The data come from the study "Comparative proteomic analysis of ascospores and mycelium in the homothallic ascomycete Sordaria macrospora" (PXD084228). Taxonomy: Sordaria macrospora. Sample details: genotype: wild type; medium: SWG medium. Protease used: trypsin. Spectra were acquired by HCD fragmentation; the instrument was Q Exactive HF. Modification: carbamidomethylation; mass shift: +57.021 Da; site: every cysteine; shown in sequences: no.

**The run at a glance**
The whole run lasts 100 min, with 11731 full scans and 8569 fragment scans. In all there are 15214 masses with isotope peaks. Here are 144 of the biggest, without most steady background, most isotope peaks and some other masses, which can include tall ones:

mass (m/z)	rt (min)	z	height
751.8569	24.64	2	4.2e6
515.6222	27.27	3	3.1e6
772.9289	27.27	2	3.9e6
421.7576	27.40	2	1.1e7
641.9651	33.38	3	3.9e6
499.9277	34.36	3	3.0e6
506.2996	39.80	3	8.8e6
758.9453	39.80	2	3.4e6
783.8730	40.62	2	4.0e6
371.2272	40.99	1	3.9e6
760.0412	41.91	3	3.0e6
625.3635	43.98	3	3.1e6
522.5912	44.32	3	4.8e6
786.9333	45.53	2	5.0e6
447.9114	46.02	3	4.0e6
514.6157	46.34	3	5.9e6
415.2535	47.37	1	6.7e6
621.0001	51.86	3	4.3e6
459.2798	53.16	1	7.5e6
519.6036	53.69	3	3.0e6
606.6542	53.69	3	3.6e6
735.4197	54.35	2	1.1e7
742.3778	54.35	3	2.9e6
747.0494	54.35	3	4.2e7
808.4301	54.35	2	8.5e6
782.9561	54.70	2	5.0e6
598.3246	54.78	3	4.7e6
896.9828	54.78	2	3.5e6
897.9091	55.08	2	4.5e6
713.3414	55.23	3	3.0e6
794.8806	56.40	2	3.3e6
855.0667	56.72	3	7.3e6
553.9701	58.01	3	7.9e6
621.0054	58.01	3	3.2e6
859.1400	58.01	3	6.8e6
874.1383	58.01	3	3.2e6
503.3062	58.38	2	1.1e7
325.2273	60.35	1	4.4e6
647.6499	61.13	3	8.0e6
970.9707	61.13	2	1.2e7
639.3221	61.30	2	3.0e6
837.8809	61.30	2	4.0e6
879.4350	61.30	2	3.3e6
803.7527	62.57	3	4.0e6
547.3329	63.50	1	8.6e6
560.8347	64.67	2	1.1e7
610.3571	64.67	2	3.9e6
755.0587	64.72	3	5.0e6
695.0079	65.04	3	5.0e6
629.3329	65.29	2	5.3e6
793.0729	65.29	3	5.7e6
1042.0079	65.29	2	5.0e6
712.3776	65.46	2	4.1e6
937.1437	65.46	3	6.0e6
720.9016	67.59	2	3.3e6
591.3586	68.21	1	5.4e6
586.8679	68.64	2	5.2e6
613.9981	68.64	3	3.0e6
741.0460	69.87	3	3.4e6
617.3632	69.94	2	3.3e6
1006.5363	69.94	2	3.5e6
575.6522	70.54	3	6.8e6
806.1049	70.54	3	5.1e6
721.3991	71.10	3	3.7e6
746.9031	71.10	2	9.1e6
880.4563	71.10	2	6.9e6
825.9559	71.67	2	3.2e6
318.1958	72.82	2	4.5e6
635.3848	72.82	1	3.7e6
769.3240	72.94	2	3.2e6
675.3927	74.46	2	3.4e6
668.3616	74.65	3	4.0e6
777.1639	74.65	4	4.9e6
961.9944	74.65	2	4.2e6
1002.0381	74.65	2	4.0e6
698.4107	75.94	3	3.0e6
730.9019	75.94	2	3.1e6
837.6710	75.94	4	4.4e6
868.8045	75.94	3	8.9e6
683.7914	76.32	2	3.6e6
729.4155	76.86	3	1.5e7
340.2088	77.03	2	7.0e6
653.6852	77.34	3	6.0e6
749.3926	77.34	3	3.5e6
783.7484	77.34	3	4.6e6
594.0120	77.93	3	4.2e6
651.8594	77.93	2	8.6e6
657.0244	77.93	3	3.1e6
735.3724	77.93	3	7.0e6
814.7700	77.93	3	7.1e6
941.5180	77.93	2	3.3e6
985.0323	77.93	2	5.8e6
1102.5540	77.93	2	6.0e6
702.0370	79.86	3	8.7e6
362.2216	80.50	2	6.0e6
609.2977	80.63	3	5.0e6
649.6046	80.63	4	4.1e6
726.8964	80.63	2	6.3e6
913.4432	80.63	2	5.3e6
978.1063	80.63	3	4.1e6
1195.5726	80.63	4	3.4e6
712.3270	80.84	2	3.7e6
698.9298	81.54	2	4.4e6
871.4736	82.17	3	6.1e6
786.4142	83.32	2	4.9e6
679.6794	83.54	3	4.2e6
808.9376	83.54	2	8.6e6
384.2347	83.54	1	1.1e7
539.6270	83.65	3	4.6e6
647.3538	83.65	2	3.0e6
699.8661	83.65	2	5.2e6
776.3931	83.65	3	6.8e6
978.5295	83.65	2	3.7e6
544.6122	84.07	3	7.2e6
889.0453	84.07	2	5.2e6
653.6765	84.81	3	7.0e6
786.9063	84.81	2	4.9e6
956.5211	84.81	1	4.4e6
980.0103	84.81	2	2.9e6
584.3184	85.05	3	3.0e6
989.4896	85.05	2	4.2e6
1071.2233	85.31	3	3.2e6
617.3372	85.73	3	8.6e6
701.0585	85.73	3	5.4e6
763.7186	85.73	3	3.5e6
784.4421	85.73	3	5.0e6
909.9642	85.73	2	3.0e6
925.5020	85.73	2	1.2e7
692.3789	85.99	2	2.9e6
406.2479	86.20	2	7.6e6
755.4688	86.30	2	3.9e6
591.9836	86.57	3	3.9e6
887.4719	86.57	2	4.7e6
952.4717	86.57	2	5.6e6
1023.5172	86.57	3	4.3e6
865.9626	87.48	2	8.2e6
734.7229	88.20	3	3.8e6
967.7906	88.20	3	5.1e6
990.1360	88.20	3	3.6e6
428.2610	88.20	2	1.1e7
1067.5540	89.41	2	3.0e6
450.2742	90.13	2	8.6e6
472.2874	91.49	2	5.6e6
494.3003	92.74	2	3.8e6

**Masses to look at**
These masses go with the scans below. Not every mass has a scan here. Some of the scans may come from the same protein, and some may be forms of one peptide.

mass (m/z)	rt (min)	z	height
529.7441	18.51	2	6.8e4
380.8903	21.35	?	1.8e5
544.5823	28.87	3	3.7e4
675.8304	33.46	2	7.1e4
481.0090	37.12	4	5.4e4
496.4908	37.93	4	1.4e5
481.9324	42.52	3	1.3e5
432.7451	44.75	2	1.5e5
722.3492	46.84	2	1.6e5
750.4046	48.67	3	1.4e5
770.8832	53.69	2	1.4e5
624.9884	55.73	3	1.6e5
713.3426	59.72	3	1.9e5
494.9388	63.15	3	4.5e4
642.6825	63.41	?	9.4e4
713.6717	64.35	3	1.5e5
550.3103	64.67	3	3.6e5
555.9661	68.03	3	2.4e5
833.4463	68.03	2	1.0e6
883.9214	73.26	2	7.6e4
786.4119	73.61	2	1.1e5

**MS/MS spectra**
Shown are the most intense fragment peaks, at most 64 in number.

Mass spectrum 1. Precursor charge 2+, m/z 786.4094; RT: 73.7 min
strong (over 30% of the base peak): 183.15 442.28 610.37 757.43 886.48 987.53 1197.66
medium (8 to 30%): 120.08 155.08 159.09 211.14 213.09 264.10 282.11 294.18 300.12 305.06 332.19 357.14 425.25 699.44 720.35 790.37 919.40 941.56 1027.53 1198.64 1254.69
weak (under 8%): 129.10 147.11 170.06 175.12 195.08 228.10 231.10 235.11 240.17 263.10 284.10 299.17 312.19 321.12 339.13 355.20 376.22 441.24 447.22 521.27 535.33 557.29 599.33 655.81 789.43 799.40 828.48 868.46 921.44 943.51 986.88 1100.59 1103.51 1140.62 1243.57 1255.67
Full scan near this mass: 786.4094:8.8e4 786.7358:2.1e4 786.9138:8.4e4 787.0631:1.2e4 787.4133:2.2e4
Interpretation: [Acetyl]-STSGPITEFPAPGLR
Estimated confidence: 99%
Other candidates: nothing close
Matched peaks: Imm-F (120.08), internal GP (155.08), y1 (175.12), internal PI-CO (183.15), internal PI (211.14), b2-H2O (213.09), b2 (231.10), internal PIT-H2O (294.18), b3-H2O (300.12), internal PIT (312.19), b4-H2O (357.14), y4-NH3 (425.25), internal PITE (441.24), y4 (442.28), y11²⁺ (599.33), y6 (610.37), y7 (757.43), y8-H2O (868.46), y8 (886.48), y9 (987.53), y11 (1197.66), y12 (1254.69)

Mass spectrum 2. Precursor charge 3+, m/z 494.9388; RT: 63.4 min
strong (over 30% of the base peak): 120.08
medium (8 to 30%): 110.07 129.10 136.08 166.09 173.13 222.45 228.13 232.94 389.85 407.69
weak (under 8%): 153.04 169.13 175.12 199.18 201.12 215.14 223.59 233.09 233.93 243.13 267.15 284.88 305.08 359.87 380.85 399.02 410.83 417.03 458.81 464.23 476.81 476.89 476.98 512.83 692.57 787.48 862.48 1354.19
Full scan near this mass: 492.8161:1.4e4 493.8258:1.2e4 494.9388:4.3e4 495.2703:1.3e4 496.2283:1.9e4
Interpretation: no reliable match

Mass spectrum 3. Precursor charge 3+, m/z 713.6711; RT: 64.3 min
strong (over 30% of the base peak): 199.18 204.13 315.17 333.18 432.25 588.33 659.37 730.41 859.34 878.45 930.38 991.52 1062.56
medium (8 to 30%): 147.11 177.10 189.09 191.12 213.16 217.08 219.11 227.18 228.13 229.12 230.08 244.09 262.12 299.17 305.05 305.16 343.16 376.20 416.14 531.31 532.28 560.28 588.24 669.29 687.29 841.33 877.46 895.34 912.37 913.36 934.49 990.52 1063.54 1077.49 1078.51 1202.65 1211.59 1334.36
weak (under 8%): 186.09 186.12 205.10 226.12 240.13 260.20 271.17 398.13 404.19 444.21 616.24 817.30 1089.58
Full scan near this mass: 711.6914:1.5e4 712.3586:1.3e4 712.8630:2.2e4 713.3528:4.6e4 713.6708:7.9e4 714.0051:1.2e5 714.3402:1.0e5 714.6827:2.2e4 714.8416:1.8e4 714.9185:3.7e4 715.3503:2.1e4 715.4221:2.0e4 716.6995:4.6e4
Interpretation: INDTN[Deamidated]GAGDAFAGGFAAGVVEGK
Estimated confidence: 95%
Other candidates: nothing close
Matched peaks: y1 (147.11), internal GF-CO (177.10), internal GAG (186.09), y2-H2O (186.12), internal DT-CO (189.09), internal AF-CO (191.12), y2 (204.13), internal GF (205.10), internal DT (217.08), internal AF (219.11), b2 (228.13), internal VE (229.12), internal ND (230.08), internal N[Deamidated]GA (244.09), internal GGF (262.12), internal AAGV (299.17), a3 (315.17), y3 (333.18), b3 (343.16), y4 (432.25), b4 (444.21), y5 (531.31), y6 (588.33), y7 (659.37), b7-H2O (669.29), b7 (687.29), y8 (730.41), b9-H2O (841.33), b9 (859.34), y9 (877.46), b10-H2O (912.37), b10-NH3 (913.36), b10 (930.38), y10 (934.49), y11 (991.52), y12 (1062.56)

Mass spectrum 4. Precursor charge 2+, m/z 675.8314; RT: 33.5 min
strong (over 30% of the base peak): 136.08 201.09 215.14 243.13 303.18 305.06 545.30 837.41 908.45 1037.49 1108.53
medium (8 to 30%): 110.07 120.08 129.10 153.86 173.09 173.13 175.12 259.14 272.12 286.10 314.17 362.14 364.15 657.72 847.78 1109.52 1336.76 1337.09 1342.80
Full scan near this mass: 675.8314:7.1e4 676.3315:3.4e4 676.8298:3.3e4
Interpretation: LEAEAYELEQR
Estimated confidence: 99%
Other candidates: nothing close
Matched peaks: Imm-Y (136.08), internal EA-CO (173.09), y1 (175.12), internal EA (201.09), a2 (215.14), b2 (243.13), internal AEA (272.12), y2 (303.18), b3 (314.17), internal EAY (364.15), y4 (545.30), y6 (837.41), y7 (908.45), y8 (1037.49), y9 (1108.53)

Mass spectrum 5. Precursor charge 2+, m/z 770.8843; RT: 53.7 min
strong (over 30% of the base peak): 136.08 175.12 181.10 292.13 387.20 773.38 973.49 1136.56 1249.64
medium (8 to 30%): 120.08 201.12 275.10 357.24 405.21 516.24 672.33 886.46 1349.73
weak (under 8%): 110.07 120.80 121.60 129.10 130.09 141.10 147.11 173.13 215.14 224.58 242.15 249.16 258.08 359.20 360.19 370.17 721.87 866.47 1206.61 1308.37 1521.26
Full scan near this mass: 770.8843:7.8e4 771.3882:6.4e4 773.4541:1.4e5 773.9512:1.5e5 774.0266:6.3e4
Interpretation: YQLYSLTGVEPDR
Estimated confidence: 99%
Other candidates: nothing close
Matched peaks: Imm-Y (136.08), internal SL-CO (173.13), y1 (175.12), internal SL (201.12), internal LT (215.14), internal QL (242.15), b2-NH3 (275.10), b2 (292.13), y3-NH3 (370.17), y3 (387.20), b3 (405.21), y4 (516.24), y6 (672.33), y7 (773.38), y8 (886.46), y9 (973.49), y10 (1136.56), y11 (1249.64)

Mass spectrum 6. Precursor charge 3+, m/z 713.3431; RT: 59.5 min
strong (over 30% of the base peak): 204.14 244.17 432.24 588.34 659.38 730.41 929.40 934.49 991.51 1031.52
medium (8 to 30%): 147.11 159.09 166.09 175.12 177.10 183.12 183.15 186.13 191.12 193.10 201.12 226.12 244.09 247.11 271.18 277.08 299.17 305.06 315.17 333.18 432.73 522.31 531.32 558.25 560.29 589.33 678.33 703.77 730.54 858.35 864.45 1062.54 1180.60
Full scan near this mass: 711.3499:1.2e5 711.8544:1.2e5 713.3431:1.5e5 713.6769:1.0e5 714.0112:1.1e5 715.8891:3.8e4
Relative to scan 3, this peptide measures about 0.98 Da lighter. Shared peaks include scan 3's y4, y5, y6, y7, y8, y10, y11 and y12. Moved by the same mass: that scan's b9 to 858.35, b10 to 929.40.
Interpretation: INDTNGAGDAFAGGFAAGVVEGK
Estimated confidence: 99%
Other candidates: nothing close
Matched peaks: y1 (147.11), y2-H2O (186.13), y2 (204.14), internal AGD (244.09), internal AAGV (299.17), a3 (315.17), y3 (333.18), y4 (432.24), y5 (531.32), b5 (558.25), y6 (588.34), y7 (659.38), y8 (730.41), b9 (858.35), b10 (929.40), y10 (934.49), y11 (991.51), y12 (1062.54)

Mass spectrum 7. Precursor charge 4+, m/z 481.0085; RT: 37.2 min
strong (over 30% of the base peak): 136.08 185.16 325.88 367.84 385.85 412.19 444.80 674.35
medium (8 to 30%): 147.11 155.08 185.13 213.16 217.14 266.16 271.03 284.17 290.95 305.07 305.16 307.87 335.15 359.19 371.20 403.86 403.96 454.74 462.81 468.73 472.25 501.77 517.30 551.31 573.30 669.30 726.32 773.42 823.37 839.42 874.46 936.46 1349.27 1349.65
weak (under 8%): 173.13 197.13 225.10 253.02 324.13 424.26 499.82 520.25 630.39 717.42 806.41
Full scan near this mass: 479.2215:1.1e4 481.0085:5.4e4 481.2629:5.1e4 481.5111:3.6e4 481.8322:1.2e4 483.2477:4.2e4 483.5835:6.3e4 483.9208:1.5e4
Interpretation: VLPGPFTHADIVTTTSHK
Estimated confidence: 99%
Other candidates: nothing close
Matched peaks: y1 (147.11), a2 (185.16), b2 (213.16), y2-H2O (266.16), y2 (284.17), internal HAD (324.13), y3 (371.20), y4 (472.25), y5 (573.30), internal PFTHAD (669.30), y6 (674.35), y7 (773.42), y15²⁺ (806.41)

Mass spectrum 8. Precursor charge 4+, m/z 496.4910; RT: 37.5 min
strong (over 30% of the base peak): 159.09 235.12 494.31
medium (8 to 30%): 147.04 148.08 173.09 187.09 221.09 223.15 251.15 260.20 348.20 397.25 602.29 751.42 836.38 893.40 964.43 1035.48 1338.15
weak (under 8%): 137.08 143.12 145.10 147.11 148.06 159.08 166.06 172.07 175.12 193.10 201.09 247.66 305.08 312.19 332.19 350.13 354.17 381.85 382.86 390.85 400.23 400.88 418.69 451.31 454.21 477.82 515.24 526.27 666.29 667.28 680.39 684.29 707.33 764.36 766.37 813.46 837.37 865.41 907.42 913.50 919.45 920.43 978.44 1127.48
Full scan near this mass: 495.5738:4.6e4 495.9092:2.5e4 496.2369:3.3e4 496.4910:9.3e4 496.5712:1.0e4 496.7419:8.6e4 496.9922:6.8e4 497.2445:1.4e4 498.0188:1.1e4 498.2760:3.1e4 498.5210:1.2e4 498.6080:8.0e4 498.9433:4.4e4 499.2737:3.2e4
Interpretation: no confident match

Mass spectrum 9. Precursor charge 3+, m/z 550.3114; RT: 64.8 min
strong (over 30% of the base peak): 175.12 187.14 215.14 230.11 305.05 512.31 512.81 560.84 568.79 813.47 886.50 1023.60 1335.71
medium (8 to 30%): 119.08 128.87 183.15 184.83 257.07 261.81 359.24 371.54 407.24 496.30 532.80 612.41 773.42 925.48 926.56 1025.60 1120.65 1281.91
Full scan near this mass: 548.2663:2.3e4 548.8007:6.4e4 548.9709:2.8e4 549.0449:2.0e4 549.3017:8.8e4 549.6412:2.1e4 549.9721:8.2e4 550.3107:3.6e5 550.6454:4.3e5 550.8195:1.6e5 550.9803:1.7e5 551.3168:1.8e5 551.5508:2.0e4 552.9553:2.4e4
Interpretation: TQEGIPPLGFLHALR
Estimated confidence: 99%
Other candidates: nothing close
Matched peaks: y1 (175.12), b2 (230.11), y3 (359.24), y7²⁺ (407.24), y4 (496.30), y9²⁺ (512.31), y9²⁺ iso1 (512.81), y10²⁺ (560.84), y7 (813.47), y8 (926.56), y9 (1023.60), y10 (1120.65)

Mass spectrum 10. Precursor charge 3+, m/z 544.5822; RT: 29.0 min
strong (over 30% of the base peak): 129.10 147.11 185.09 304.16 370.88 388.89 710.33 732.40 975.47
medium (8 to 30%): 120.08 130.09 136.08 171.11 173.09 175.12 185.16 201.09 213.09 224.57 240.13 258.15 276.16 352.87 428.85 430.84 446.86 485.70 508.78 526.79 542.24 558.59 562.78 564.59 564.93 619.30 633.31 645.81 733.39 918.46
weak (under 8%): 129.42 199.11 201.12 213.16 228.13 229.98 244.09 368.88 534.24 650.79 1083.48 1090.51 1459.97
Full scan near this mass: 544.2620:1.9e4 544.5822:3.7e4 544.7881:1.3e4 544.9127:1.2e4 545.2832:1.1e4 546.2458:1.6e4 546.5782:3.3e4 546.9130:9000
Interpretation: DPEAEAEEKVEEEK
Estimated confidence: 99%
Other candidates: nothing close
Matched peaks: y1-H2O (129.10), y1-NH3 (130.09), y1 (147.11), a2 (185.09), b2 (213.09), y2-H2O (258.15), y2 (276.16), y4 (534.24), y5 (633.31), y11²⁺ (645.81), y12²⁺ (710.33), y9 (1090.51)

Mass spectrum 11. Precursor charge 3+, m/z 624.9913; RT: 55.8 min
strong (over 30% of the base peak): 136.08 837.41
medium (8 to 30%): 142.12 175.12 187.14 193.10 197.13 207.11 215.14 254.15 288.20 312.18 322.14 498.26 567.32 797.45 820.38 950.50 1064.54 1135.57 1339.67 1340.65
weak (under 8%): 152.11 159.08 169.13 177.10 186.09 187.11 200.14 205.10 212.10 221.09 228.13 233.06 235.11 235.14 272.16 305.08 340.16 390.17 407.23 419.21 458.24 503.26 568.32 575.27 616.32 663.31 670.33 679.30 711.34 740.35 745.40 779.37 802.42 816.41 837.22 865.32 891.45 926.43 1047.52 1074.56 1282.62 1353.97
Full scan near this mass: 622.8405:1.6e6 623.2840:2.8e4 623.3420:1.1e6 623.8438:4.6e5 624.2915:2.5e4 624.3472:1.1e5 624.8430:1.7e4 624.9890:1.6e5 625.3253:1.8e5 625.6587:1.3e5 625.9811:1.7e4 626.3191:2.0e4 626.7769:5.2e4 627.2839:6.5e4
Interpretation: LTGYVGFANLPNQWHR
Estimated confidence: 99%
Other candidates: nothing close
Matched peaks: Imm-Y (136.08), internal TG (159.08), y1 (175.12), internal GF-CO (177.10), internal AN (186.09), a2 (187.14), internal GY-CO (193.10), b2-H2O (197.13), internal NL-CO (200.14), internal GF (205.10), internal PN (212.10), b2 (215.14), internal GY (221.09), internal NL (228.13), b3-H2O (254.15), b3 (272.16), y2 (312.18), internal TGY (322.14), internal PNQ (340.16), internal GFAN (390.17), y6²⁺ (419.21), y3 (498.26), y11²⁺ (670.33), y5 (740.35), y6-NH3 (820.38), y6 (837.41), y7 (950.50), y8-NH3 (1047.52), y8 (1064.54), y9 (1135.57), y11 (1339.67)

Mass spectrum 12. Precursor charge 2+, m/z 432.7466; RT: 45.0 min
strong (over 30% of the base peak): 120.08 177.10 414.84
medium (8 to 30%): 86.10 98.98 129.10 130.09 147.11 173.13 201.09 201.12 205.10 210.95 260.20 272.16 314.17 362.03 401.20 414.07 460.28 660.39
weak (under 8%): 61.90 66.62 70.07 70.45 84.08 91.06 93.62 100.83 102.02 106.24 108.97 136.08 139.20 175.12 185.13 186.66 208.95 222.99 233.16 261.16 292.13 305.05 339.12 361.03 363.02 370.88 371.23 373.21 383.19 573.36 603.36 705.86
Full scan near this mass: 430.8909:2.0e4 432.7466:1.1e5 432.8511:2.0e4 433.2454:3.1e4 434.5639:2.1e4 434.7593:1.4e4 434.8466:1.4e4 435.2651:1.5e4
Interpretation: GFSLAELK
Estimated confidence: 99%
Other candidates: nothing close
Matched peaks: Imm-K-NH3 (84.08), Imm-L/I (86.10), Imm-F (120.08), y1-H2O (129.10), y1-NH3 (130.09), y1 (147.11), internal SL-CO (173.13), a2 (177.10), internal LA (185.13), internal AE (201.09), internal SL (201.12), b2 (205.10), y2 (260.20), internal SLA (272.16), b3 (292.13), internal LAE (314.17), y3-H2O (371.23), internal SLAE (401.20), y4 (460.28), y5 (573.36), y6 (660.39)

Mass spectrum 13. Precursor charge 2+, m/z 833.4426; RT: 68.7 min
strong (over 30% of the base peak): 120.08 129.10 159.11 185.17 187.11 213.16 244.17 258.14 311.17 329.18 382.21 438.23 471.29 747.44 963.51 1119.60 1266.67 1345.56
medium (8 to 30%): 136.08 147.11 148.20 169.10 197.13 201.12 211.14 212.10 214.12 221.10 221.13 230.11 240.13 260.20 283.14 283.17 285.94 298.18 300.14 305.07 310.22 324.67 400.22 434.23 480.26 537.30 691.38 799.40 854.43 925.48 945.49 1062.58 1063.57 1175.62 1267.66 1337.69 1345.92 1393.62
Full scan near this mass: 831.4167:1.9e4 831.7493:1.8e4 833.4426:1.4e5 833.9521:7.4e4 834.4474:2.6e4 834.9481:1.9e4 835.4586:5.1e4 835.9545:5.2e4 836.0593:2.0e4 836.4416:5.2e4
Interpretation: SVAAAFGVESPIVSGFK
Estimated confidence: 99%
Other candidates: nothing close
Matched peaks: Imm-F (120.08), y1-H2O (129.10), y1 (147.11), a2 (159.11), b2-H2O (169.10), internal IV-CO (185.17), b2 (187.11), internal PI (211.14), internal IV (213.16), internal AAA (214.12), b3-H2O (240.13), b3 (258.14), internal SPI (298.18), b4-H2O (311.17), b4 (329.18), b5-H2O (382.21), b5 (400.22), y4 (438.23), y5 (537.30), y7 (747.44), y9 (963.51), y10 (1062.58), y11 (1119.60), y12 (1266.67), y13 (1337.69)

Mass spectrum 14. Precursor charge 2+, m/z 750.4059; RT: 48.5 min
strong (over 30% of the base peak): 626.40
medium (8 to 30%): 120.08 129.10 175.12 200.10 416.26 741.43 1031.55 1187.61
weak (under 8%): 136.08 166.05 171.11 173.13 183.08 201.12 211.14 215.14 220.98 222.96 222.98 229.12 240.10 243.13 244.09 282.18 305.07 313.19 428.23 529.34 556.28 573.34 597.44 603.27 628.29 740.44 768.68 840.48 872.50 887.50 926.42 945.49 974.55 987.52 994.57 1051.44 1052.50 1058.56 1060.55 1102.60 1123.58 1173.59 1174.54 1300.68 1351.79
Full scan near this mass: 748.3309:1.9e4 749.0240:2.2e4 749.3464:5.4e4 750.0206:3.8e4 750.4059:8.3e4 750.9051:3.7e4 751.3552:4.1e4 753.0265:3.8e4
Interpretation: AQLEAM[Oxidation]VDPLIQR
Estimated confidence: 90%
Other candidates: nothing close
Matched peaks: y1 (175.12), b2-NH3 (183.08), b2 (200.10), internal PL (211.14), internal LE-CO (215.14), internal LE (243.13), b3 (313.19), y3 (416.26), y4 (529.34), y5 (626.40), y6 (741.43), y7 (840.48), y8 (987.52), y9-CH4SO (994.57), y9 (1058.56), y10 (1187.61), y11 (1300.68)

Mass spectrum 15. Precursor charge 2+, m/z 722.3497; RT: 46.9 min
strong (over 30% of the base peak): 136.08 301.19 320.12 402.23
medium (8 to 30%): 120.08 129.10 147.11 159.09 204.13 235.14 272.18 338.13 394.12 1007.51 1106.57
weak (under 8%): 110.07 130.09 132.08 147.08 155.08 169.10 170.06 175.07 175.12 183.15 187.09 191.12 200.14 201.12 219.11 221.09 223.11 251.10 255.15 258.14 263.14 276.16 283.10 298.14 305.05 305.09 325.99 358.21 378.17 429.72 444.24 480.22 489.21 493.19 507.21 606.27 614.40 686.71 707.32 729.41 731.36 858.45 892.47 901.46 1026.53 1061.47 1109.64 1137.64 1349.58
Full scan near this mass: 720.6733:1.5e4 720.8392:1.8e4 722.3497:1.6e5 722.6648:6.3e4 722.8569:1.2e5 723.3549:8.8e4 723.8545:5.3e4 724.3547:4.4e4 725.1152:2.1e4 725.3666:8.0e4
Interpretation: SSYVDYDLVTPGK
Estimated confidence: 99%
Other candidates: nothing close
Matched peaks: y1-H2O (129.10), y1-NH3 (130.09), Imm-Y (136.08), a2 (147.08), y1 (147.11), internal PG (155.08), b2 (175.07), internal VT (201.12), y2 (204.13), internal SY-CO (223.11), internal YV-CO (235.14), internal SY (251.10), internal YV (263.14), y3 (301.19), b3-H2O (320.12), b3 (338.13), internal YVD (378.17), internal DYD (394.12), y4 (402.23), internal VDYD (493.19), internal DYDL (507.21), y7 (729.41), y8 (892.47), y9 (1007.51), y10 (1106.57)

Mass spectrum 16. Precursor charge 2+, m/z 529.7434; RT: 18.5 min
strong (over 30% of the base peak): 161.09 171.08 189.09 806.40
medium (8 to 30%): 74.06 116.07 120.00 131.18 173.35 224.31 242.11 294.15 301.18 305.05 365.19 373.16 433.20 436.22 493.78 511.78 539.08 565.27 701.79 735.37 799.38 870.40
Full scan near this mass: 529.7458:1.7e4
Interpretation: TSASFEAAM[Oxidation]K
Estimated confidence: 99%
Other candidates: nothing close
Matched peaks: a1 (74.06), a2 (161.09), b2-H2O (171.08), b2 (189.09), b3-H2O (242.11), y2 (294.15), y3 (365.19), y4 (436.22), y5 (565.27), y7-CH4SO (735.37), y7 (799.38), y8-CH4SO (806.40), y8 (870.40)

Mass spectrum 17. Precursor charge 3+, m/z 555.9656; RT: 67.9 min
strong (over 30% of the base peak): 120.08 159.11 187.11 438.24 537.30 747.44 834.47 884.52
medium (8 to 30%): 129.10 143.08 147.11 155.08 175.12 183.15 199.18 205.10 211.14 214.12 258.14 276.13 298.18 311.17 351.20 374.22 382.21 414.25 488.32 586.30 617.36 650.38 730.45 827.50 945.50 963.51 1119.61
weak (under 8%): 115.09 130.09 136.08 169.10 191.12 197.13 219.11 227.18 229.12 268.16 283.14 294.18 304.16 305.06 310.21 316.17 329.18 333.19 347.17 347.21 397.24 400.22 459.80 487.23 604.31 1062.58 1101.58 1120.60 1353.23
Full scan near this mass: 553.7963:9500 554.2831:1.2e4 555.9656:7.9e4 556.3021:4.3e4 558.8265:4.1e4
The same neutral mass as scan 13, at another charge. The peaks in common include that scan's b5, y1, y4, y5, y7, y9, y10 and y11.
Interpretation: SVAAAFGVESPIVSGFK
Estimated confidence: 99%
Other candidates: nothing close
Matched peaks: internal AA-CO (115.09), Imm-F (120.08), y1-H2O (129.10), y1-NH3 (130.09), internal AA (143.08), y1 (147.11), a2 (159.11), b2-H2O (169.10), internal PI-CO (183.15), b2 (187.11), internal AF-CO (191.12), internal FG (205.10), internal PI (211.14), internal AAA (214.12), internal AF (219.11), internal VE (229.12), b3 (258.14), internal AFG (276.13), y2 (294.18), internal SPI (298.18), internal FGV (304.16), internal PIV (310.21), b4-H2O (311.17), b4 (329.18), y3-H2O (333.19), internal AAFG (347.17), y3 (351.20), y7²⁺ (374.22), b5-H2O (382.21), internal SPIV (397.24), b5 (400.22), y4 (438.24), y5 (537.30), b7-H2O (586.30), b7 (604.31), y6 (650.38), y7 (747.44), y8 (834.47), y9-H2O (945.50), y9 (963.51), y10 (1062.58), y11-H2O (1101.58), y11 (1119.61)

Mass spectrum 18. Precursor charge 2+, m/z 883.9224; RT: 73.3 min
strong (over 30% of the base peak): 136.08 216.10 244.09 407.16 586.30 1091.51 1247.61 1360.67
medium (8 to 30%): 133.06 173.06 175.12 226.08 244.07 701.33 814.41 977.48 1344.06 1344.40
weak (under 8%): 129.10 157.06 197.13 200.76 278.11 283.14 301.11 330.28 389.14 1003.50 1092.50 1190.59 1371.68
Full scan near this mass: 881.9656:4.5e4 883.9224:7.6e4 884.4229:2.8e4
Interpretation: NEYIGVNYIDTYFR
Estimated confidence: 99%
Other candidates: nothing close
Matched peaks: Imm-Y (136.08), y1 (175.12), a2 (216.10), b2-H2O (226.08), b2 (244.09), internal NY (278.11), b3-H2O (389.14), b3 (407.16), y4 (586.30), y5 (701.33), y6 (814.41), y7 (977.48), y8 (1091.51), y9 (1190.59), y10 (1247.61), y11 (1360.67)

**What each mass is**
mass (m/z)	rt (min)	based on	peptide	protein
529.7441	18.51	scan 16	TSASFEAAM[Oxidation]K	Pyrimidine-specific carbamoyl phosphate synthase-aspartate carbamoyl transferase (A0A8S8ZWV7)
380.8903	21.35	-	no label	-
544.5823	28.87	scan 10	DPEAEAEEKVEEEK	RPS0
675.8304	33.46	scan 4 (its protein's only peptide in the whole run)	LEAEAYELEQR	ATP synthase subunit 4 (A0A8S8ZMA4) (rests on one peptide)
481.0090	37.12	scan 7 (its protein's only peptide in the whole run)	VLPGPFTHADIVTTTSHK	Serine hydroxymethyltransferase (A0A8S8ZYD5) (rests on one peptide)
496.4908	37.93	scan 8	no label	-
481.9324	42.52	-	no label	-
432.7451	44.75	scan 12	GFSLAELK	60S ribosomal protein L13 (A0A8S8ZXY5)
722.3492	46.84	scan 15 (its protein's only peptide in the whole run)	SSYVDYDLVTPGK	Fimbrin (A0A8S8ZRL9) (rests on one peptide)
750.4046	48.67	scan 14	AQLEAM[Oxidation]VDPLIQR	Iron-sulfur cluster biogenesis chaperone, mitochondrial (A0A8S8ZHR6)
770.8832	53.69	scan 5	YQLYSLTGVEPDR	Ubiquitin carboxyl-terminal hydrolase (A0A8S8ZPZ3)
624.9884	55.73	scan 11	LTGYVGFANLPNQWHR	Septin-type G domain-containing protein (A0A8S8ZRU6)
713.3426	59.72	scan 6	INDTNGAGDAFAGGFAAGVVEGK	adenosine kinase (A0A8S8ZX77)
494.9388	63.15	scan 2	no label	-
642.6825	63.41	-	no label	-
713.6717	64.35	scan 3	INDTN[Deamidated]GAGDAFAGGFAAGVVEGK	adenosine kinase (A0A8S8ZX77)
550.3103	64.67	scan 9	TQEGIPPLGFLHALR	Ubiquitin carboxyl-terminal hydrolase (A0A8S8ZPZ3)
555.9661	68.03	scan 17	SVAAAFGVESPIVSGFK	60S ribosomal protein L13 (A0A8S8ZXY5)
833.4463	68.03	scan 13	SVAAAFGVESPIVSGFK	60S ribosomal protein L13 (A0A8S8ZXY5)
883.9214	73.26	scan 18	NEYIGVNYIDTYFR	Probable quinone oxidoreductase (A0A8S8ZBI7)
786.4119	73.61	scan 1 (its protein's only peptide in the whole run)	[Acetyl]-STSGPITEFPAPGLR	Cupin type-2 domain-containing protein (A0A8S9A5J4) (rests on one peptide)

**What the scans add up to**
- Scans 5 and 9: 2 peptides of Ubiquitin carboxyl-terminal hydrolase (SMACR_06800, A0A8S8ZPZ3). These scans cover residues 30-42 and 163-177 of its 549 residues.
- Scans 12, 13 and 17: 2 peptides of 60S ribosomal protein L13 (SMACR_12601, A0A8S8ZXY5). These scans cover residues 74-81 and 150-166 of its 214 residues.